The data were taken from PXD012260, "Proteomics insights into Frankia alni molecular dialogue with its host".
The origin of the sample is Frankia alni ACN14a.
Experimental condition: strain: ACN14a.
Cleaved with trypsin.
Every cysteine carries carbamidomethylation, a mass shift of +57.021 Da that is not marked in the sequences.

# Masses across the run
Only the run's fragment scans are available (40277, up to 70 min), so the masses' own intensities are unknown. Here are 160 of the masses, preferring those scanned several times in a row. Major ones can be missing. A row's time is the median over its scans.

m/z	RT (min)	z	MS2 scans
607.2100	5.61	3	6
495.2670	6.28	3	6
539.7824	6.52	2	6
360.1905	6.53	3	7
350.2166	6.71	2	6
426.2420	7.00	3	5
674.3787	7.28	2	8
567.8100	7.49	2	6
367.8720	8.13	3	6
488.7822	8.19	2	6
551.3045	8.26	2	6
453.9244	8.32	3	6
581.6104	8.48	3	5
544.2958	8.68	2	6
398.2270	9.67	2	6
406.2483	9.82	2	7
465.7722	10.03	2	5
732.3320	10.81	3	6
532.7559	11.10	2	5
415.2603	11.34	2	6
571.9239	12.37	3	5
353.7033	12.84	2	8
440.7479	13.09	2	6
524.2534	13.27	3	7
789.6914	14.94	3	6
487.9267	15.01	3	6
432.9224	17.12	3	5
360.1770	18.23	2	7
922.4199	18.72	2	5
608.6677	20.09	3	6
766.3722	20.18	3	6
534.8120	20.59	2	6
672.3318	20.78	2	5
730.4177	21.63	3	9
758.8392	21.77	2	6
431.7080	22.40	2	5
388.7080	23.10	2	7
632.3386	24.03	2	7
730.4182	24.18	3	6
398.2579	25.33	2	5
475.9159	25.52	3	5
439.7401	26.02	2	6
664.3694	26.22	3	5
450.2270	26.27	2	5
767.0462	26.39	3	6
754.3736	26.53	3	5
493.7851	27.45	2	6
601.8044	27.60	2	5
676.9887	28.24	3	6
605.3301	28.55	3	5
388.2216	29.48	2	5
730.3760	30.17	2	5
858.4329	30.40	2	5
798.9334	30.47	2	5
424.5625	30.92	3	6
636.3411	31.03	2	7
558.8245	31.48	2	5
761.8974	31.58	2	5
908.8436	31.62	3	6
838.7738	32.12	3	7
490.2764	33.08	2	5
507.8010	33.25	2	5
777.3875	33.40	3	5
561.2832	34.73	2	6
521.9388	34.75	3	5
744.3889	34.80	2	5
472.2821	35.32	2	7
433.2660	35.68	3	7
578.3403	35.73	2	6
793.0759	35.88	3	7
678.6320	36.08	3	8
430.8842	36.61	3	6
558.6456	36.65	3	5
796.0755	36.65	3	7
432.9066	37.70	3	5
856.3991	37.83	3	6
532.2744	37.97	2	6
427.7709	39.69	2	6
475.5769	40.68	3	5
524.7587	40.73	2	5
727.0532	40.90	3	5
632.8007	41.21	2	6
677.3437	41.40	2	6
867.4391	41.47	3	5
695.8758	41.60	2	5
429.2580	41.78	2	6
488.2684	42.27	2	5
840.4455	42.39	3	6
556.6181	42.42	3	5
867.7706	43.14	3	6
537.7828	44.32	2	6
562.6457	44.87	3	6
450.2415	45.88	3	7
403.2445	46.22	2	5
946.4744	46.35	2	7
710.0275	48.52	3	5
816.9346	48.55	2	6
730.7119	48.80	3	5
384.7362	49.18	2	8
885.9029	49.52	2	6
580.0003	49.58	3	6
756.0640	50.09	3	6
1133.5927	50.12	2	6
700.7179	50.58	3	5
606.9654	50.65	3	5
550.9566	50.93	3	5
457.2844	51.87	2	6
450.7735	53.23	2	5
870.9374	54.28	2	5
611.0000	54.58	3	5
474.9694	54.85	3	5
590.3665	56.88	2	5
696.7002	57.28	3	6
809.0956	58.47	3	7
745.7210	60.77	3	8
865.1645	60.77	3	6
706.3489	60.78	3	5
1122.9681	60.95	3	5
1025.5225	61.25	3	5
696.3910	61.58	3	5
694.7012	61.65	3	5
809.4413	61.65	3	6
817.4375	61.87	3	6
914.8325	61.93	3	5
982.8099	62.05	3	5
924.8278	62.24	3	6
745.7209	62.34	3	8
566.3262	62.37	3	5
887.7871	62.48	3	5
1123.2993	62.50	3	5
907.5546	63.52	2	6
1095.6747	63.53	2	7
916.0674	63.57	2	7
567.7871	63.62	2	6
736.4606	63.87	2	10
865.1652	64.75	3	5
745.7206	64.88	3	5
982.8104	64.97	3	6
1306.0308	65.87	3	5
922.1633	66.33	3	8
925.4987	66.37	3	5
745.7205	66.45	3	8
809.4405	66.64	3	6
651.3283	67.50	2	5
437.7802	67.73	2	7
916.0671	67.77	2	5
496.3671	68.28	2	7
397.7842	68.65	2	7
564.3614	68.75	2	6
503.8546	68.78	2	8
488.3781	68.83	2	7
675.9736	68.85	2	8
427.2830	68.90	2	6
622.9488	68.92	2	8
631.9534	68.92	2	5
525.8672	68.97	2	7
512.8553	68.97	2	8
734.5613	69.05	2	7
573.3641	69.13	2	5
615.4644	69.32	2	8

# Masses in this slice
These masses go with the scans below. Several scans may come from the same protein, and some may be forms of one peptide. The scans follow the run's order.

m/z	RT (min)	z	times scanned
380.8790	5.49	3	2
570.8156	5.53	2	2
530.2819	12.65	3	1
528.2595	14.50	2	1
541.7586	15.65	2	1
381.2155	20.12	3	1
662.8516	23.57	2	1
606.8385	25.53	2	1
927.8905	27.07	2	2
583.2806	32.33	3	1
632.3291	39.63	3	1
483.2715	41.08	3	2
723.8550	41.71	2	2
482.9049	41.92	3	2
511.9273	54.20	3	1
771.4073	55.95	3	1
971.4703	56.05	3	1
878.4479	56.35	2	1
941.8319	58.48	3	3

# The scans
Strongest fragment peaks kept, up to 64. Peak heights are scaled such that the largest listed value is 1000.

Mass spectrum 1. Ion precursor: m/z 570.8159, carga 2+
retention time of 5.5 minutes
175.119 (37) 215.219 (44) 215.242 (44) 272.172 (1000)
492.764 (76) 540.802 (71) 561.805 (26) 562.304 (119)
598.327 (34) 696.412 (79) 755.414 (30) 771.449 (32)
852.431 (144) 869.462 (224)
Peaks accounted for:
  175.12 y1 +R
  272.17 y2 +P
  598.33 b5
  869.46 b7 +RD
  852.43 b7-NH3
  561.81 p-H2O++
  562.30 p-NH3++
Call: VRNVERDPR 90%
Protein: Oxidoreductase (FRAAL5356, Q0REW5)

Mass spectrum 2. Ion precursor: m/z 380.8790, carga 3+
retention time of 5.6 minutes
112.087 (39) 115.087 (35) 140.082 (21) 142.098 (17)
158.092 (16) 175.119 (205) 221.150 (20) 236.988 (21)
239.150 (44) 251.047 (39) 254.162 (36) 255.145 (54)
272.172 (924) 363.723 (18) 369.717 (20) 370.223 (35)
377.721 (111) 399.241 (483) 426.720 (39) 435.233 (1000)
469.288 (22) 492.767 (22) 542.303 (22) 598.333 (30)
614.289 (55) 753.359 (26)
The same neutral mass as scan 1, in a different charge state and at about the same time. Shared peaks include scan 1's b5, y1 and y2.
Peaks accounted for:
  175.12 y1 +R
  272.17 y2 +P
  370.22 b3 +VRN
  469.29 b4 +V
  598.33 b5 +E
  377.72 b6++ +R
  435.23 b7++ +D
  158.09 y1-NH3
  254.16 y2-H2O
  255.15 y2-NH3
  239.15 b2-NH3
  426.72 b7-NH3++
  112.09 immonium R-NH3
Call: VRNVERDPR 99%
Protein: Oxidoreductase (FRAAL5356, Q0REW5)

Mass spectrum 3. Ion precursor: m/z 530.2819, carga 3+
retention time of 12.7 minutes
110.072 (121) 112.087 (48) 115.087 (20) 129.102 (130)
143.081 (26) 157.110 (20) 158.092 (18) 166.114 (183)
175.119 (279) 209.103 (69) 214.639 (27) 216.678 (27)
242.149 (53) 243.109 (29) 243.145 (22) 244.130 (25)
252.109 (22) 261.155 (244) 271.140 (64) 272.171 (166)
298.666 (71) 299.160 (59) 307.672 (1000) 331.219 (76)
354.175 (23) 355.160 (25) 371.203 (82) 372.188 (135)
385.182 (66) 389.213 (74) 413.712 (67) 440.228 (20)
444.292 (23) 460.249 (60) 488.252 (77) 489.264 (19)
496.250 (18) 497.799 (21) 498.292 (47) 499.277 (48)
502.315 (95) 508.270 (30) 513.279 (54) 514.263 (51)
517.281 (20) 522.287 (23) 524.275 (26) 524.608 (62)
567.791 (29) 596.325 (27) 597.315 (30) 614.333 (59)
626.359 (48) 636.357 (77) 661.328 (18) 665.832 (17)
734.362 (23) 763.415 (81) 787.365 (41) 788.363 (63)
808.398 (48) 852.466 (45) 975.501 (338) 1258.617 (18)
Peaks accounted for:
  175.12 y1 +R
  331.22 y2 +R
  166.11 y2++
  517.28 y4 +AD
  614.33 y5 +P
  307.67 y5++
  413.71 y7++ +PD
  242.15 b3 +AGL
  626.36 b6 +VER
  763.42 b7 +H
  975.50 b9 +PD
  488.25 b9++
  1258.62 b12 +PAD
  157.11 y1-H2O
  158.09 y1-NH3
  499.28 y4-H2O
  596.33 y5-H2O
  597.32 y5-NH3
  298.67 y5-H2O++
  299.16 y5-NH3++
  808.40 y7-H2O
  665.83 y11-NH3++
  524.28 p-H2O+++
  524.61 p-NH3+++
  110.07 immonium H
  112.09 immonium R-NH3
Call: AGLVERHPDPADRR 99%
Protein: MarR-family transcriptional regulator (FRAAL1131, Q0RRM2)

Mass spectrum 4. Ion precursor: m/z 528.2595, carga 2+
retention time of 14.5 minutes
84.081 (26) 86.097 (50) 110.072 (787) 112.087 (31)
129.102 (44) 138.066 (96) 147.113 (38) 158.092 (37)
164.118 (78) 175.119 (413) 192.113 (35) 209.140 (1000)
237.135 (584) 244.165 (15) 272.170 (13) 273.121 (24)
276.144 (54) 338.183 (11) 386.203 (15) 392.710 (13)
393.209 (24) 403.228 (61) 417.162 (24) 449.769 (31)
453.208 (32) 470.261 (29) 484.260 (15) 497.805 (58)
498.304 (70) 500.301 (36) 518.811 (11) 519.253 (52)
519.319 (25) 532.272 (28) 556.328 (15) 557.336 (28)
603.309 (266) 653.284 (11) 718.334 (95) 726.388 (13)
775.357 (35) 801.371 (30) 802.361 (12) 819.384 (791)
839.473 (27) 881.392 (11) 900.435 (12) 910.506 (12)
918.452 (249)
Peaks accounted for:
  175.12 y1 +R
  403.23 y3 +LD
  532.27 y4 +E
  603.31 y5 +A
  718.33 y6 +D
  819.38 y7 +T
  918.45 y8 +V
  237.14 b2 +HV
  338.18 b3 +T
  453.21 b4 +D
  653.28 b6 +AE
  881.39 b8 +LD
  158.09 y1-NH3
  273.12 y2-NH3
  386.20 y3-NH3
  801.37 y7-H2O
  802.36 y7-NH3
  900.44 y8-H2O
  209.14 a2
  519.25 p-H2O++
  417.16 internal TDAE
  86.10 immonium L/I
  110.07 immonium H
  112.09 immonium R-NH3
Call: HVTDAELDR 99%
Protein: Probable oxidoreductase (FRAAL3850, Q0RJ22)

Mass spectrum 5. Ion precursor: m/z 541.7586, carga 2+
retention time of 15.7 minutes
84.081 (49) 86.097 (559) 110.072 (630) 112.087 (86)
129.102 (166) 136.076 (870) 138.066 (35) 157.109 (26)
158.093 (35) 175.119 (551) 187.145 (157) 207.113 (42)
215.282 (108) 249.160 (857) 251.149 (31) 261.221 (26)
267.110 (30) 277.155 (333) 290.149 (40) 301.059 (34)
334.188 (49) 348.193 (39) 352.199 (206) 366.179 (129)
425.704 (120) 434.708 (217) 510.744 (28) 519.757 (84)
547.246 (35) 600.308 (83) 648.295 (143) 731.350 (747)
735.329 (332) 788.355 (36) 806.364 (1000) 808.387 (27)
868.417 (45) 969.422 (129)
Peaks accounted for:
  175.12 y1 +R
  290.15 y2 +D
  547.25 y4 +QE
  648.30 y5 +T
  735.33 y6 +S
  806.36 y7 +A
  969.42 y8 +Y
  277.16 b2 +LY
  348.19 b3 +A
  157.11 y1-H2O
  158.09 y1-NH3
  788.36 y7-H2O
  249.16 a2
  86.10 immonium L/I
  112.09 immonium R-NH3
  136.08 immonium Y
Call: LYASTQEDR 99%
Protein: MarR-family transcriptional regulator (FRAAL1131, Q0RRM2)

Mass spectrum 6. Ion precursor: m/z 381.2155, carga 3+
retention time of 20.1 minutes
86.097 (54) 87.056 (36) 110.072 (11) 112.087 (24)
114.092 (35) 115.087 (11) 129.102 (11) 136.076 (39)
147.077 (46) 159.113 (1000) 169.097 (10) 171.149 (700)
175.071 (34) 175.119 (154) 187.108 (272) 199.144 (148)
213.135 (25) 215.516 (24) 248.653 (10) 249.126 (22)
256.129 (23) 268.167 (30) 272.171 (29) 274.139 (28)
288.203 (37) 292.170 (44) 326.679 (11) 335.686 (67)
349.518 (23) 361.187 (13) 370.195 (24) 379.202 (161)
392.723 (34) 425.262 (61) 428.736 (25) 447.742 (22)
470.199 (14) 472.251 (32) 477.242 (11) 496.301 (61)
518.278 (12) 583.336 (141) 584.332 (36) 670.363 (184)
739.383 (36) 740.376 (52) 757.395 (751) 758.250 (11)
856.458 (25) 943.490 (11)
Peaks accounted for:
  175.12 y1 +R
  288.20 y2 +L
  425.26 y3 +H
  213.14 y3++
  496.30 y4 +A
  248.65 y4++
  583.34 y5 +S
  292.17 y5++
  670.36 y6 +S
  335.69 y6++
  757.40 y7 +S
  379.20 y7++
  856.46 y8 +V
  428.74 y8++
  943.49 y9 +S
  472.25 y9++
  199.14 b2 +VV
  326.68 y6-H2O++
  739.38 y7-H2O
  740.38 y7-NH3
  370.20 y7-H2O++
  268.17 b3-H2O
  171.15 a2
  147.08 internal SS-CO
  159.11 internal VS-CO
  169.10 internal VS-H2O
  175.07 internal SS
  187.11 internal VS
  256.13 internal SVS-H2O
  274.14 internal SVS
  86.10 immonium L/I
  110.07 immonium H
  112.09 immonium R-NH3
Call: VVSVSSSAHLR 99%
Protein: Probable oxidoreductase (FRAAL3850, Q0RJ22)

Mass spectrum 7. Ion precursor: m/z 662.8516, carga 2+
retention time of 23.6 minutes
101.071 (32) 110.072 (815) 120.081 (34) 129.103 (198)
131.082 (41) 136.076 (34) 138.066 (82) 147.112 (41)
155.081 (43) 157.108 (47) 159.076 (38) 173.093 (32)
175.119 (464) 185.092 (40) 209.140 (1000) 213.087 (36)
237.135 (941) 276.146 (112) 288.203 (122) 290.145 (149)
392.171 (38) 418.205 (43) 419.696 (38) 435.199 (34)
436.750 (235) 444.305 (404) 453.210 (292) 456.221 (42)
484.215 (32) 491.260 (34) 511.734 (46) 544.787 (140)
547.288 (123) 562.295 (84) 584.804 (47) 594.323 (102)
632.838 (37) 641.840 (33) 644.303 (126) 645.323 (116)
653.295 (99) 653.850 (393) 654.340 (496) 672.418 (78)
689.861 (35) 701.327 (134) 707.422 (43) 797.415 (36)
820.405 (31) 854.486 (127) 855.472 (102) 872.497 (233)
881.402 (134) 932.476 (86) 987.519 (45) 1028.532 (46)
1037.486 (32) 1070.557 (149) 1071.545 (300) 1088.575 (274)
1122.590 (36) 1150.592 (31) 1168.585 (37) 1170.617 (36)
Against scan 4, this peptide measures about 269.18 Da heavier. The peaks in common include that scan's b2, b4, b6, b8 and y1. Moved by the same mass: scan 4's y3 to 672.42 (y5 here), y5 to 872.50 (y7 here), y6 to 987.52 (y8 here), y7 to 1088.58 (y9 here).
Peaks accounted for:
  175.12 y1 +R
  288.20 y2 +L
  444.31 y3 +R
  672.42 y5 +LD
  872.50 y7 +AE
  436.75 y7++
  987.52 y8 +D
  1088.58 y9 +T
  544.79 y9++
  594.32 y10++ +V
  237.14 b2 +HV
  453.21 b4 +TD
  653.30 b6 +AE
  881.40 b8 +LD
  1037.49 b9 +R
  1150.59 b10 +L
  157.11 y1-H2O
  854.49 y7-H2O
  855.47 y7-NH3
  1070.56 y9-H2O
  1071.55 y9-NH3
  1170.62 y10-NH3
  435.20 b4-H2O
  209.14 a2
  1122.59 a10
  653.85 p-H2O++
  654.34 p-NH3++
  110.07 immonium H
Call: HVTDAELDRLR 99%
Protein: Probable oxidoreductase (FRAAL3850, Q0RJ22)

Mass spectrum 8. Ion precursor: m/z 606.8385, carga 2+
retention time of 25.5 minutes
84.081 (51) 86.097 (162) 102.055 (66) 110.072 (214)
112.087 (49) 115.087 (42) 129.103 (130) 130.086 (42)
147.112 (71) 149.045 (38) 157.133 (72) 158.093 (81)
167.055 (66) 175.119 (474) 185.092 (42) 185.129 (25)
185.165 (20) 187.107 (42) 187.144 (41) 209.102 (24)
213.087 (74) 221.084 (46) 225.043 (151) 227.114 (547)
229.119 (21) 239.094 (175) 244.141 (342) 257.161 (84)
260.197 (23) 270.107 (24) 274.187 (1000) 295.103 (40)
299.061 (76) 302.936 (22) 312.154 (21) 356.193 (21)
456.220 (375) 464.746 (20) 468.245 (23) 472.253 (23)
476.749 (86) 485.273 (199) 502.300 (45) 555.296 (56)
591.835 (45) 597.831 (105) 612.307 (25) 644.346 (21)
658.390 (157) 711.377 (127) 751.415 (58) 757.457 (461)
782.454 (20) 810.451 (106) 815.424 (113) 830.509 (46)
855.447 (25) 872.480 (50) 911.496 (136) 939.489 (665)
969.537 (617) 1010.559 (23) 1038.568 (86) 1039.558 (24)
Peaks accounted for:
  175.12 y1 +R
  274.19 y2 +V
  502.30 y4 +VE
  658.39 y6 +GV
  757.46 y7 +V
  872.48 y8 +D
  969.54 y9 +P
  485.27 y9++
  244.14 b2 +SR
  456.22 b4 +PD
  555.30 b5 +V
  612.31 b6 +G
  711.38 b7 +V
  356.19 b7++
  810.45 b8 +V
  939.49 b9 +E
  1038.57 b10 +V
  158.09 y1-NH3
  257.16 y2-NH3
  855.45 y8-NH3
  227.11 b2-NH3
  782.45 a8
  911.50 a9
  1010.56 a10
  597.83 p-H2O++
  185.09 internal PD-CO
  213.09 internal PD
  229.12 internal VE
  312.15 internal PDV
  468.25 internal PDVGV
  102.06 immonium E
  112.09 immonium R-NH3
Call: SRPDVGVVEVR 99%
Protein: Transcriptional regulator (FRAAL3417, Q0RK97)

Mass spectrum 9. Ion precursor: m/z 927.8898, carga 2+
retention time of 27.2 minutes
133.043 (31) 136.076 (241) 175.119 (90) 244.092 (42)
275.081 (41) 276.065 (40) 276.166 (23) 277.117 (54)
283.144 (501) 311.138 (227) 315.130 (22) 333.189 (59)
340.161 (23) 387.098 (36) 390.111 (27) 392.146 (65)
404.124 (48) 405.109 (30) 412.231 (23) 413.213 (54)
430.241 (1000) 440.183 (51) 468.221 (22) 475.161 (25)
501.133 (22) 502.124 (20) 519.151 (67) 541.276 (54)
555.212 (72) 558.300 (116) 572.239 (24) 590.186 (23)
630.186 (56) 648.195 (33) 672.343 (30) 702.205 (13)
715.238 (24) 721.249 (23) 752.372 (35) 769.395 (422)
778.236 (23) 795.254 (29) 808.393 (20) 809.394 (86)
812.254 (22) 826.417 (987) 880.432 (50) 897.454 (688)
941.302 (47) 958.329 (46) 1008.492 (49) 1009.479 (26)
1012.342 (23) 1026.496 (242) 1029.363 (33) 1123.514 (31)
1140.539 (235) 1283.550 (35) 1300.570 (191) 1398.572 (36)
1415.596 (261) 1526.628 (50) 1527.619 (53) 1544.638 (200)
Peaks accounted for:
  175.12 y1 +R
  276.17 y2 +T
  333.19 y3 +G
  430.24 y4 +P
  558.30 y5 +Q
  672.34 y6 +N
  769.40 y7 +P
  826.42 y8 +G
  897.45 y9 +A
  1026.50 y10 +E
  1140.54 y11 +N
  1300.57 y12 +C
  1415.60 y13 +D
  1544.64 y14 +E
  311.14 b2 +YF
  440.18 b3 +E
  555.21 b4 +D
  715.24 b5 +C
  958.33 b7 +NE
  1029.36 b8 +A
  412.23 y4-H2O
  413.21 y4-NH3
  541.28 y5-NH3
  752.37 y7-NH3
  809.39 y8-NH3
  880.43 y9-NH3
  1008.49 y10-H2O
  1009.48 y10-NH3
  1123.51 y11-NH3
  1283.55 y12-NH3
  1398.57 y13-NH3
  1526.63 y14-H2O
  1527.62 y14-NH3
  812.25 b6-NH3
  941.30 b7-NH3
  1012.34 b8-NH3
  283.14 a2
  244.09 internal NE
  275.08 internal CN
  276.07 internal DC
  277.12 internal FE
  315.13 internal NEA
  340.16 internal PNQ
  387.10 internal EDC-H2O
  392.15 internal FED
  404.12 internal CNE
  405.11 internal EDC
  475.16 internal CNEA
  519.15 internal EDCN
  133.04 immonium C(cam)
  136.08 immonium Y
Call: YFEDCNEAGPNQPGTR 99%
Protein: Probable oxidoreductase (FRAAL3850, Q0RJ22)

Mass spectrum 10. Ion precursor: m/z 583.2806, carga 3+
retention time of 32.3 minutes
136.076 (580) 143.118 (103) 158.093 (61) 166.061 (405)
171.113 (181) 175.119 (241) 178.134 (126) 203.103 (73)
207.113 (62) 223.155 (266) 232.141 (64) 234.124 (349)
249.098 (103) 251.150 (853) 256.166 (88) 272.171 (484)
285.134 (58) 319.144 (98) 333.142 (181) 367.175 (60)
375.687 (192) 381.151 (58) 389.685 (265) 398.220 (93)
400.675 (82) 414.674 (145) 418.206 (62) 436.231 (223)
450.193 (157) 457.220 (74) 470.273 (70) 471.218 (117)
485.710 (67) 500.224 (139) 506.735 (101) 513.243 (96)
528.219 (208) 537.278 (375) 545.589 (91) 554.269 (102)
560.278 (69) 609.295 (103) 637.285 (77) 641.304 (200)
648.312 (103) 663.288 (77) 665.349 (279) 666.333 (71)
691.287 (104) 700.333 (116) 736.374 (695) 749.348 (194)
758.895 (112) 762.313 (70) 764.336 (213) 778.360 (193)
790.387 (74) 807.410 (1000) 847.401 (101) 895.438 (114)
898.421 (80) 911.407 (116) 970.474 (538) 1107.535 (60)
Peaks accounted for:
  175.12 y1 +R
  232.14 y2 +G
  436.23 y4 +GF
  537.28 y5 +T
  736.37 y7 +AQ
  807.41 y8 +A
  970.47 y9 +Y
  1107.54 y10 +H
  554.27 y10++
  749.35 y13++ +FDQ
  545.59 y14+++ +H
  251.15 b2 +LH
  398.22 b3 +F
  513.24 b4 +D
  641.30 b5 +Q
  778.36 b6 +H
  389.69 b6++
  471.22 b7++ +Y
  506.74 b8++ +A
  158.09 y1-NH3
  648.31 y6-NH3
  790.39 y8-NH3
  609.30 y11-H2O++
  223.16 a2
  285.13 internal HF
  381.15 internal DQH
  500.22 internal QHYA
  528.22 internal HFDQ
  136.08 immonium Y
Call: LHFDQHYAAQTGFGR 99%
Protein: Transcriptional regulator (FRAAL3417, Q0RK97)

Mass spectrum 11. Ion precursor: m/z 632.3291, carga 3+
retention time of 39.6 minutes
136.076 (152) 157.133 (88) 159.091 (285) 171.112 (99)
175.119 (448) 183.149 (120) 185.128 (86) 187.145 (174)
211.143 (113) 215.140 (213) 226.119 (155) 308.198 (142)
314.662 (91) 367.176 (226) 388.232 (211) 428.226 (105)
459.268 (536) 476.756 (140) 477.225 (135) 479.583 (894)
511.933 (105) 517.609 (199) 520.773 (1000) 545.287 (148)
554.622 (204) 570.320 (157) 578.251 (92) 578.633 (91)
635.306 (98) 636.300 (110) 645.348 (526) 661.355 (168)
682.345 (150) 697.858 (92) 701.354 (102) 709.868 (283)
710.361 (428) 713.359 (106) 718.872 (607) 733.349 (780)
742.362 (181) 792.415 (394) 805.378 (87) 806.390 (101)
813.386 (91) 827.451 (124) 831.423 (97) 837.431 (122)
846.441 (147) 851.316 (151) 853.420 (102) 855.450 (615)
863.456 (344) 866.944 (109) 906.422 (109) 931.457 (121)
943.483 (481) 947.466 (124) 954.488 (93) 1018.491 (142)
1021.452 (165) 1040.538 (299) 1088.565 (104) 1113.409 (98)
Peaks accounted for:
  175.12 y1 +R
  636.30 y6
  733.35 y7 +P
  367.18 y7++
  846.44 y8 +L
  943.48 y9 +P
  1040.54 y10 +P
  520.77 y10++
  661.36 y13++ +PAL
  477.23 b5
  742.36 b8 +PPA
  855.45 b9 +L
  428.23 b9++
  476.76 b10++ +P
  837.43 b9-H2O
  827.45 a9
  308.20 internal LPP
Call: GHGPQPPALPPLPDSSTAR 99%
Protein: Transcriptional regulator (FRAAL3417, Q0RK97)

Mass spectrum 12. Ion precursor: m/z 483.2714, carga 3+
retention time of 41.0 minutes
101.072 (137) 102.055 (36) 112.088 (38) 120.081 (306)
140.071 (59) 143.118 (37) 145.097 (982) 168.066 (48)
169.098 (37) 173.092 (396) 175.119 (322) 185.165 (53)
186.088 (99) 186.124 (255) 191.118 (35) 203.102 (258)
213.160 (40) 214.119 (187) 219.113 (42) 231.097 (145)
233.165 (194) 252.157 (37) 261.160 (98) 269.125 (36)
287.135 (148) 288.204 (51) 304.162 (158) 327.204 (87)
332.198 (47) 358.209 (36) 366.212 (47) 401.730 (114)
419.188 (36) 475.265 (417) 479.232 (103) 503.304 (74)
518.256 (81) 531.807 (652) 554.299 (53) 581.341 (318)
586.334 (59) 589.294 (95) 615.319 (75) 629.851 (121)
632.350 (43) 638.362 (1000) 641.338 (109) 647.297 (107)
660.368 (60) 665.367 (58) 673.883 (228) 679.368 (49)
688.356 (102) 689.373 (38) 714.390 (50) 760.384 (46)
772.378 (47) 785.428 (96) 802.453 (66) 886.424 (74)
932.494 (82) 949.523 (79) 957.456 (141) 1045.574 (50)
Peaks accounted for:
  175.12 y1 +R
  503.30 y4 +ATR
  252.16 y4++
  632.35 y5 +E
  366.21 y6++ +V
  802.45 y7 +A
  401.73 y7++
  949.52 y8 +F
  475.27 y8++
  531.81 y9++ +L
  581.34 y10++ +V
  638.36 y11++ +N
  673.88 y12++ +A
  173.09 b2 +TA
  287.14 b3 +N
  615.32 y5-NH3
  714.39 y6-NH3
  785.43 y7-NH3
  932.49 y8-NH3
  1045.57 y9-NH3
  629.85 y11-NH3++
  665.37 y12-NH3++
  269.13 b3-H2O
  145.10 a2
  185.17 internal VL-CO
  186.09 internal AN
  186.12 internal NV-CO
  191.12 internal FA-CO
  213.16 internal VL
  214.12 internal NV
  219.11 internal FA
  233.17 internal LF-CO
  261.16 internal LF
  327.20 internal NVL
  332.20 internal LFA
  102.06 immonium E
  112.09 immonium R-NH3
  120.08 immonium F
Call: TANVLFAVEATRR 99%
Protein: Probable oxidoreductase (FRAAL3850, Q0RJ22)
Further peaks fit a co-eluting peptide: TEFLANMSHELR (3+), giving b2 231.10, y2 288.20, y5 641.34, y6 772.38, y7 886.42, y8 957.46

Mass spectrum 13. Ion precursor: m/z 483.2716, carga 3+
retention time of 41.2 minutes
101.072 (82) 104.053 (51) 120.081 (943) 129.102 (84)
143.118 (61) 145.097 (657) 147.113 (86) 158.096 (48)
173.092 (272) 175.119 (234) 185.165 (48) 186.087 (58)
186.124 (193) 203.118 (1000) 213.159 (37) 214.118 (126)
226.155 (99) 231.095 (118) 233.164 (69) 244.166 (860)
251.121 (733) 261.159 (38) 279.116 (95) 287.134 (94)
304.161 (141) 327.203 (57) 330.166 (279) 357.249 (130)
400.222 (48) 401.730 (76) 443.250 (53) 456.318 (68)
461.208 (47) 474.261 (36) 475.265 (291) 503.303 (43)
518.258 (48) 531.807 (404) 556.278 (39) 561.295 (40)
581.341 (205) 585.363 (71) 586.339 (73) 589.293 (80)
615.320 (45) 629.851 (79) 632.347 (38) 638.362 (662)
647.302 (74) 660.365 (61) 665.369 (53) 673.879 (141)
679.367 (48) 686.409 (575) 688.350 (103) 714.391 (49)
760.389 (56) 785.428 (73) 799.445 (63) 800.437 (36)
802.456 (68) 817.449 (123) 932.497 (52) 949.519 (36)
Same precursor as scan 12 and at about the same time. Recurring here: scan 12's y7, y7++, y8, y8++, y9++, y10++, y11++ and y12++.
Peaks accounted for:
  175.12 y1 +R
  503.30 y4 +ATR
  632.35 y5 +E
  802.46 y7 +AV
  401.73 y7++
  949.52 y8 +F
  475.27 y8++
  531.81 y9++ +L
  581.34 y10++ +V
  638.36 y11++ +N
  673.88 y12++ +A
  173.09 b2 +TA
  287.13 b3 +N
  615.32 y5-NH3
  714.39 y6-NH3
  785.43 y7-NH3
  932.50 y8-NH3
  629.85 y11-NH3++
  665.37 y12-NH3++
  145.10 a2
  185.17 internal VL-CO
  186.09 internal AN
  186.12 internal NV-CO
  213.16 internal VL
  214.12 internal NV
  233.16 internal LF-CO
  261.16 internal LF
  327.20 internal NVL
  120.08 immonium F
Call: TANVLFAVEATRR 99%
Protein: Probable oxidoreductase (FRAAL3850, Q0RJ22)
Further peaks fit a co-eluting peptide: FMTEVLPK (2+), giving y1 147.11, y2 244.17, b2 279.12, y3 357.25, y4 456.32, y5 585.36, y6 686.41, y7 817.45

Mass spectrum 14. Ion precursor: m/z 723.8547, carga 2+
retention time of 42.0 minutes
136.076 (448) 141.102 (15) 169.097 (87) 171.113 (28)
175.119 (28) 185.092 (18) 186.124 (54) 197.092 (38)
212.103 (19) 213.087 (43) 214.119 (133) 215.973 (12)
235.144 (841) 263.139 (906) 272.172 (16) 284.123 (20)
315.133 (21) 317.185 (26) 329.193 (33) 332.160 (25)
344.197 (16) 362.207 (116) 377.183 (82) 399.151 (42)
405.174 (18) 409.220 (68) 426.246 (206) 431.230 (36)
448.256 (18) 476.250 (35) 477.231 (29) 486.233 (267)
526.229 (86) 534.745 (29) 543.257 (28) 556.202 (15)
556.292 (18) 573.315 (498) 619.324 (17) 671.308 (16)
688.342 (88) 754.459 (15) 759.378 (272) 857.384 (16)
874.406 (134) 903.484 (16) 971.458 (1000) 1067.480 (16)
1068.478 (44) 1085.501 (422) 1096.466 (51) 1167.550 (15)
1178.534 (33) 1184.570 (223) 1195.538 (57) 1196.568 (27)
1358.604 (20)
Peaks accounted for:
  175.12 y1 +R
  272.17 y2 +P
  329.19 y3 +G
  426.25 y4 +P
  573.32 y5 +F
  971.46 y9
  486.23 y9++
  1085.50 y10 +N
  543.26 y10++
  1184.57 y11 +V
  263.14 b2 +VY
  362.21 b3 +V
  476.25 b4 +N
  409.22 y4-NH3
  556.29 y5-NH3
  477.23 y9-H2O++
  1068.48 y10-NH3
  534.75 y10-NH3++
  1167.55 y11-NH3
  344.20 b3-H2O
  671.31 b6-NH3
  235.14 a2
  448.26 a4
  185.09 internal PD-CO
  186.12 internal VN-CO
  212.10 internal NP
  213.09 internal PD
  214.12 internal VN
  284.12 internal PDA
  377.18 internal YVN
  399.15 internal PDAD
  136.08 immonium Y
Call: VYVNPDADFPGPR 99%
Protein: Oxidoreductase (FRAAL5356, Q0REW5)

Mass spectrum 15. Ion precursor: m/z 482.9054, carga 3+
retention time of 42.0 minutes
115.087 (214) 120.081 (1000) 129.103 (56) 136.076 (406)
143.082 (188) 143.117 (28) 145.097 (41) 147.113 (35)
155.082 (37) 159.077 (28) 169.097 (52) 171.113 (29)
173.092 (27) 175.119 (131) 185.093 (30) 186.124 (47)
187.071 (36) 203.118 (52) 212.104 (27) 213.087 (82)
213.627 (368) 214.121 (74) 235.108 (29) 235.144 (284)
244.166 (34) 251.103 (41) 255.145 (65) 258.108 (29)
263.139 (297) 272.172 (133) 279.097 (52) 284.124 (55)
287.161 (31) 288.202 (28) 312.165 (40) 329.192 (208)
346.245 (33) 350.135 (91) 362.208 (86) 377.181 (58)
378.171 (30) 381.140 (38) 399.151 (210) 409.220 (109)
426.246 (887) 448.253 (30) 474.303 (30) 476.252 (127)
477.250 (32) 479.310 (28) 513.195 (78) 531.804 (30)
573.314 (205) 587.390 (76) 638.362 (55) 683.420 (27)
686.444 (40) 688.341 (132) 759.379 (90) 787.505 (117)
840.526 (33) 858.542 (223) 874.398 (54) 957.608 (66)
The same neutral mass as scan 14, at another charge and at about the same time. The peaks in common include scan 14's b2, b3, b4, y1, y2, y3 and y4.
Peaks accounted for:
  175.12 y1 +R
  272.17 y2 +P
  329.19 y3 +G
  426.25 y4 +P
  213.63 y4++
  287.16 y5++ +F
  263.14 b2 +VY
  362.21 b3 +V
  476.25 b4 +N
  874.40 b8
  255.15 y2-NH3
  312.17 y3-NH3
  409.22 y4-NH3
  235.14 a2
  448.25 a4
  155.08 internal PG
  159.08 internal DA-CO
  185.09 internal PD-CO
  187.07 internal DA
  212.10 internal NP
  213.09 internal PD
  284.12 internal PDA
  377.18 internal YVN
  399.15 internal PDAD
  120.08 immonium F
  136.08 immonium Y
Call: VYVNPDADFPGPR 99%
Protein: Oxidoreductase (FRAAL5356, Q0REW5)
Further peaks fit a co-eluting peptide: AAADYVATVLQAKK (3+), giving b2 143.08, y1 147.11, b3 214.12, y3 346.25, y4 474.30, y5 587.39, y7 787.51, y8 858.54, y9 957.61

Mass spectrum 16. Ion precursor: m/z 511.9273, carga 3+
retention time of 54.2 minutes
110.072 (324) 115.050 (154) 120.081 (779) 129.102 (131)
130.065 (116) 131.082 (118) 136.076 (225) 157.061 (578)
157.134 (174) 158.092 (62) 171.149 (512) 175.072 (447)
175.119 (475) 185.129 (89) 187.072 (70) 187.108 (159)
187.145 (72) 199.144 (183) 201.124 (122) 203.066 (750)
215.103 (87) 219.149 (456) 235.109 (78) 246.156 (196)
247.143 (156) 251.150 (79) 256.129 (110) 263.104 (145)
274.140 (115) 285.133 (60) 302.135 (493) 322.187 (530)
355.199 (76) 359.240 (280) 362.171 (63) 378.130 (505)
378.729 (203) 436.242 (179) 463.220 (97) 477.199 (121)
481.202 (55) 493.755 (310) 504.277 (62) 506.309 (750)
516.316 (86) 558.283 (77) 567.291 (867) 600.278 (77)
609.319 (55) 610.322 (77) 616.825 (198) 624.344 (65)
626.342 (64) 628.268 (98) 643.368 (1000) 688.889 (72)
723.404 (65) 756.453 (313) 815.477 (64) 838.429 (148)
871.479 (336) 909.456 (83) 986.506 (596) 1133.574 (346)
Peaks accounted for:
  175.12 y1 +R
  246.16 y2 +A
  359.24 y3 +L
  506.31 y4 +F
  643.37 y5 +H
  322.19 y5++
  756.45 y6 +I
  378.73 y6++
  871.48 y7 +D
  436.24 y7++
  986.51 y8 +D
  493.76 y8++
  1133.57 y9 +F
  567.29 y9++
  616.83 y10++ +V
  203.07 b2 +SD
  302.14 b3 +V
  158.09 y1-NH3
  626.34 y5-NH3
  558.28 y9-H2O++
  175.07 a2
  274.14 a3
  157.13 internal LA-CO
  171.15 internal VV-CO
  185.13 internal LA
  187.11 internal DV-CO
  199.14 internal VV
  215.10 internal DV
  219.15 internal VF-CO
  235.11 internal FD-CO
  247.14 internal VF
  251.15 internal IH
  263.10 internal FD
  285.13 internal HF
  362.17 internal VFD
  378.13 internal FDD
  477.20 internal VFDD
  481.20 internal DDIH
  110.07 immonium H
  120.08 immonium F
Call: SDVVFDDIHFLAR 99%
Protein: Probable oxidoreductase (FRAAL3850, Q0RJ22)

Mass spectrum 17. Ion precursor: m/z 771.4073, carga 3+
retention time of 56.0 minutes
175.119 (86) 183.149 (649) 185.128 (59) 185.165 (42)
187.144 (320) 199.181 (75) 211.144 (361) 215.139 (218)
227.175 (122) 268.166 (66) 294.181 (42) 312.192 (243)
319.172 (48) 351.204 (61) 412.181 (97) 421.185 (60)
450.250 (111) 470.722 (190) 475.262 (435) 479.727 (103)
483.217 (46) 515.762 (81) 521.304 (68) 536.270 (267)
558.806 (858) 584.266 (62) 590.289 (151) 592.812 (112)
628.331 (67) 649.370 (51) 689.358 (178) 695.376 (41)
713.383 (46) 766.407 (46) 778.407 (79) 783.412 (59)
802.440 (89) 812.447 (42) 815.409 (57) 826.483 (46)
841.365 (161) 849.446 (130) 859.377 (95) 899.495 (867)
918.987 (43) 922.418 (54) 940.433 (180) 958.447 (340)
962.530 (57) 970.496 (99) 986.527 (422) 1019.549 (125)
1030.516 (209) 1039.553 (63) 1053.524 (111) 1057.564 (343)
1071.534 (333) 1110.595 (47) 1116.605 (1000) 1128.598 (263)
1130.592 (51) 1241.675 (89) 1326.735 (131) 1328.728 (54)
Peaks accounted for:
  175.12 y1 +R
  319.17 y3 +SG
  475.26 y5 +GV
  590.29 y6 +D
  689.36 y7 +V
  802.44 y8 +L
  899.50 y9 +P
  450.25 y9++
  986.53 y10 +S
  1057.56 y11 +A
  1128.60 y12 +A
  1241.68 y13 +L
  584.27 b6
  859.38 b9 +STS
  958.45 b10 +V
  1071.53 b11 +L
  1039.55 y11-H2O
  1110.60 y12-H2O
  841.37 b9-H2O
  940.43 b10-H2O
  1053.52 b11-H2O
  183.15 internal PL-CO
  185.13 internal LA
  199.18 internal LL-CO
  211.14 internal PL
  227.18 internal LL
  412.18 internal PEQG
  483.22 internal PEQGA
Call: TPEQGASTSVLLAASPLVDGVSGR 99%
Protein: Probable oxidoreductase (FRAAL3850, Q0RJ22)

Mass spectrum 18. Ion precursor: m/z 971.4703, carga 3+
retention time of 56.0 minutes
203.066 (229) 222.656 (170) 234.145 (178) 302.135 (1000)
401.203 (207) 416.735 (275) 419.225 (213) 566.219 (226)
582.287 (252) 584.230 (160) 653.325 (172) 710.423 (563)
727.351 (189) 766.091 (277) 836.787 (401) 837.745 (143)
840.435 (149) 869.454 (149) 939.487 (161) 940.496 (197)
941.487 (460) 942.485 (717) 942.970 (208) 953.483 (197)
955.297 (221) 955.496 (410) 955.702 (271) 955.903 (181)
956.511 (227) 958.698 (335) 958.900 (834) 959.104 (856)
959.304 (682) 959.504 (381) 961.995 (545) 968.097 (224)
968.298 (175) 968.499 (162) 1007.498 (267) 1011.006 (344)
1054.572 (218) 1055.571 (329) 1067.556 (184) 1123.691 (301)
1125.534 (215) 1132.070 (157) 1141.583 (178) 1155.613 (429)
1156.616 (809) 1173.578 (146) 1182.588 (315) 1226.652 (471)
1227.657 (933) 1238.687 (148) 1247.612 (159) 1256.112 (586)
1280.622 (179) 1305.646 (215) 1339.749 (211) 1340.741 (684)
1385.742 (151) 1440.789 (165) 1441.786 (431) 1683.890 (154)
Peaks accounted for:
  234.15 y2 +SK
  419.23 y4 +GQ
  582.29 y5 +Y
  653.33 y6 +A
  1007.50 y9 +PWA
  942.49 y16++
  1011.01 y17++ +H
  1067.56 y18++ +I
  1182.59 y20++ +DD
  1256.11 y21++ +F
  1305.65 y22++ +V
  203.07 b2 +SD
  302.14 b3 +V
  401.20 b4 +V
  1173.58 y20-H2O++
Call: SDVVFDDIHFLARPYEPWAAYGQSK selected as M+1 99%
Protein: Probable oxidoreductase (FRAAL3850, Q0RJ22)

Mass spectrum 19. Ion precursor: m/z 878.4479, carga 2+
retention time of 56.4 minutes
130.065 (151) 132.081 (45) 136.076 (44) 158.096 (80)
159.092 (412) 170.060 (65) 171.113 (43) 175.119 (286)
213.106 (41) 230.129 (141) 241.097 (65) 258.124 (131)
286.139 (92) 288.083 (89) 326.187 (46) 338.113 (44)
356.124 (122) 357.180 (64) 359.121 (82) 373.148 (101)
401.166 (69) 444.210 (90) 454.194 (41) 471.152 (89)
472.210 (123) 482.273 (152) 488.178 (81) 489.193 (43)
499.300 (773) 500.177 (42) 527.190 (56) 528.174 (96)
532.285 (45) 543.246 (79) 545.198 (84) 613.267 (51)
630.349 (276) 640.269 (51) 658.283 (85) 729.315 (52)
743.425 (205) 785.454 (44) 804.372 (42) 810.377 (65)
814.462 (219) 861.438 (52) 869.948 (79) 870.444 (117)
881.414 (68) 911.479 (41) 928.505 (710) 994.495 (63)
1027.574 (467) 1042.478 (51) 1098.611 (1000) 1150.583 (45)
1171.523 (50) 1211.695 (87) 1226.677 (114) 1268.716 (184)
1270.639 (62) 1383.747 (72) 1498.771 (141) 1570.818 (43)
Peaks accounted for:
  175.12 y1 +R
  499.30 y5
  743.43 y7 +LM
  814.46 y8 +A
  928.51 y9 +N
  1027.57 y10 +V
  1098.61 y11 +A
  1211.70 y12 +I
  1268.72 y13 +G
  1383.75 y14 +D
  1498.77 y15 +D
  258.12 b2 +WA
  373.15 b3 +D
  488.18 b4 +D
  545.20 b5 +G
  658.28 b6 +I
  729.32 b7 +A
  482.27 y5-NH3
  911.48 y9-NH3
  527.19 b5-H2O
  640.27 b6-H2O
  810.38 b8-H2O
  230.13 a2
  171.11 internal GI
  286.14 internal DGI
  288.08 internal DDG
  357.18 internal DGIA
  359.12 internal ADDG
  401.17 internal DDGI
  159.09 immonium W
Call: WADDGIAVNALMPGGIR 99%
Protein: Probable oxidoreductase (FRAAL3850, Q0RJ22)

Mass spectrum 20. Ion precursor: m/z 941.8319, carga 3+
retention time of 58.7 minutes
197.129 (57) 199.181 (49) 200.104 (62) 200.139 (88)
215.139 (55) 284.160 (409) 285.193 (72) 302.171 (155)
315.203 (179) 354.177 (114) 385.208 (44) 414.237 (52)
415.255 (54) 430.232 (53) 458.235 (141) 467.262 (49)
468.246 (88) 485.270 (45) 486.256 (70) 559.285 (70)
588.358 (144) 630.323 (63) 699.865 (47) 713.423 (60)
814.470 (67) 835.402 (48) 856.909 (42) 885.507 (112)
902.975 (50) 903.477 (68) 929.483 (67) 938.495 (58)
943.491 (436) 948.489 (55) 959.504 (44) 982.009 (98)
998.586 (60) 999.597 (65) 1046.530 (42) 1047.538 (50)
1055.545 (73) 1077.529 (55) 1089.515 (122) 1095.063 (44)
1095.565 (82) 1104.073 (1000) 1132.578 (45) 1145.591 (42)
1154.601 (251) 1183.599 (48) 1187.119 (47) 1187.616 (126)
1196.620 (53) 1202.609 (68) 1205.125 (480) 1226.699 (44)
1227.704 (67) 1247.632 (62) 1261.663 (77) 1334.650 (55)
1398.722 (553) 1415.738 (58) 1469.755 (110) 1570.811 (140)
Peaks accounted for:
  588.36 y5
  902.98 y17++
  938.50 y18++ +A
  982.01 y19++ +S
  1055.55 y20++ +F
  1104.07 y21++ +P
  1154.60 y22++ +T
  1205.13 y23++ +T
  1261.66 y24++ +I
  302.17 b3 +STL
  415.26 b4 +I
  1226.70 y11-H2O
  929.48 y18-H2O++
  1046.53 y20-H2O++
  1095.06 y21-H2O++
  1095.57 y21-NH3++
  1145.59 y22-H2O++
  284.16 b3-H2O
  197.13 internal TL-H2O
  215.14 internal TL
  903.48 y17++ isotope
Call: STLITTPFSATSTAAEVLTEVDLSGRR 90%
Protein: Probable oxidoreductase (FRAAL3850, Q0RJ22)

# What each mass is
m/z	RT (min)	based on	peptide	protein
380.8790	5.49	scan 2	VRNVERDPR	Oxidoreductase (Q0REW5)
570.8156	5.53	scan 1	VRNVERDPR	Oxidoreductase (Q0REW5)
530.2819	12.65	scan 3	AGLVERHPDPADRR	MarR-family transcriptional regulator (Q0RRM2)
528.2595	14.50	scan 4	HVTDAELDR	Probable oxidoreductase (Q0RJ22)
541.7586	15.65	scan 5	LYASTQEDR	MarR-family transcriptional regulator (Q0RRM2)
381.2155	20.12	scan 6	VVSVSSSAHLR	Probable oxidoreductase (Q0RJ22)
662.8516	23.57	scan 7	HVTDAELDRLR	Probable oxidoreductase (Q0RJ22)
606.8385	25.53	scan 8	SRPDVGVVEVR	Transcriptional regulator (Q0RK97)
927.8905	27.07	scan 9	YFEDCNEAGPNQPGTR	Probable oxidoreductase (Q0RJ22)
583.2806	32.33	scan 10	LHFDQHYAAQTGFGR	Transcriptional regulator (Q0RK97)
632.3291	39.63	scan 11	GHGPQPPALPPLPDSSTAR	Transcriptional regulator (Q0RK97)
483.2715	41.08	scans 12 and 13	TANVLFAVEATRR	Probable oxidoreductase (Q0RJ22)
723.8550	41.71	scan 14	VYVNPDADFPGPR	Oxidoreductase (Q0REW5)
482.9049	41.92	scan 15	VYVNPDADFPGPR	Oxidoreductase (Q0REW5)
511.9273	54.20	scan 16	SDVVFDDIHFLAR	Probable oxidoreductase (Q0RJ22)
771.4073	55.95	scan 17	TPEQGASTSVLLAASPLVDGVSGR	Probable oxidoreductase (Q0RJ22)
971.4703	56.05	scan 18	SDVVFDDIHFLARPYEPWAAYGQSK selected as M+1	Probable oxidoreductase (Q0RJ22)
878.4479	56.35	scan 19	WADDGIAVNALMPGGIR	Probable oxidoreductase (Q0RJ22)
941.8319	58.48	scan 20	STLITTPFSATSTAAEVLTEVDLSGRR	Probable oxidoreductase (Q0RJ22)

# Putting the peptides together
- Scans 1, 2, 14 and 15: 2 peptides of Oxidoreductase (FRAAL5356, Q0REW5). These scans cover residues 54-62 and 104-116 of its 139 residues.
- Scans 3 and 5: 2 peptides of MarR-family transcriptional regulator (FRAAL1131, Q0RRM2). These scans cover residues 92-105 and 118-126 of its 208 residues.
- Scans 4, 6, 7, 9, 12, 13, 16, 17, 18, 19 and 20: 10 peptides of Probable oxidoreductase (FRAAL3850, Q0RJ22). These scans cover residues 2-28, 154-219, 225-235 and 254-293 of its 319 residues.
- Scans 8, 10 and 11: 3 peptides of Transcriptional regulator (FRAAL3417, Q0RK97). These scans cover residues 87-101, 160-170 and 194-212 of its 212 residues.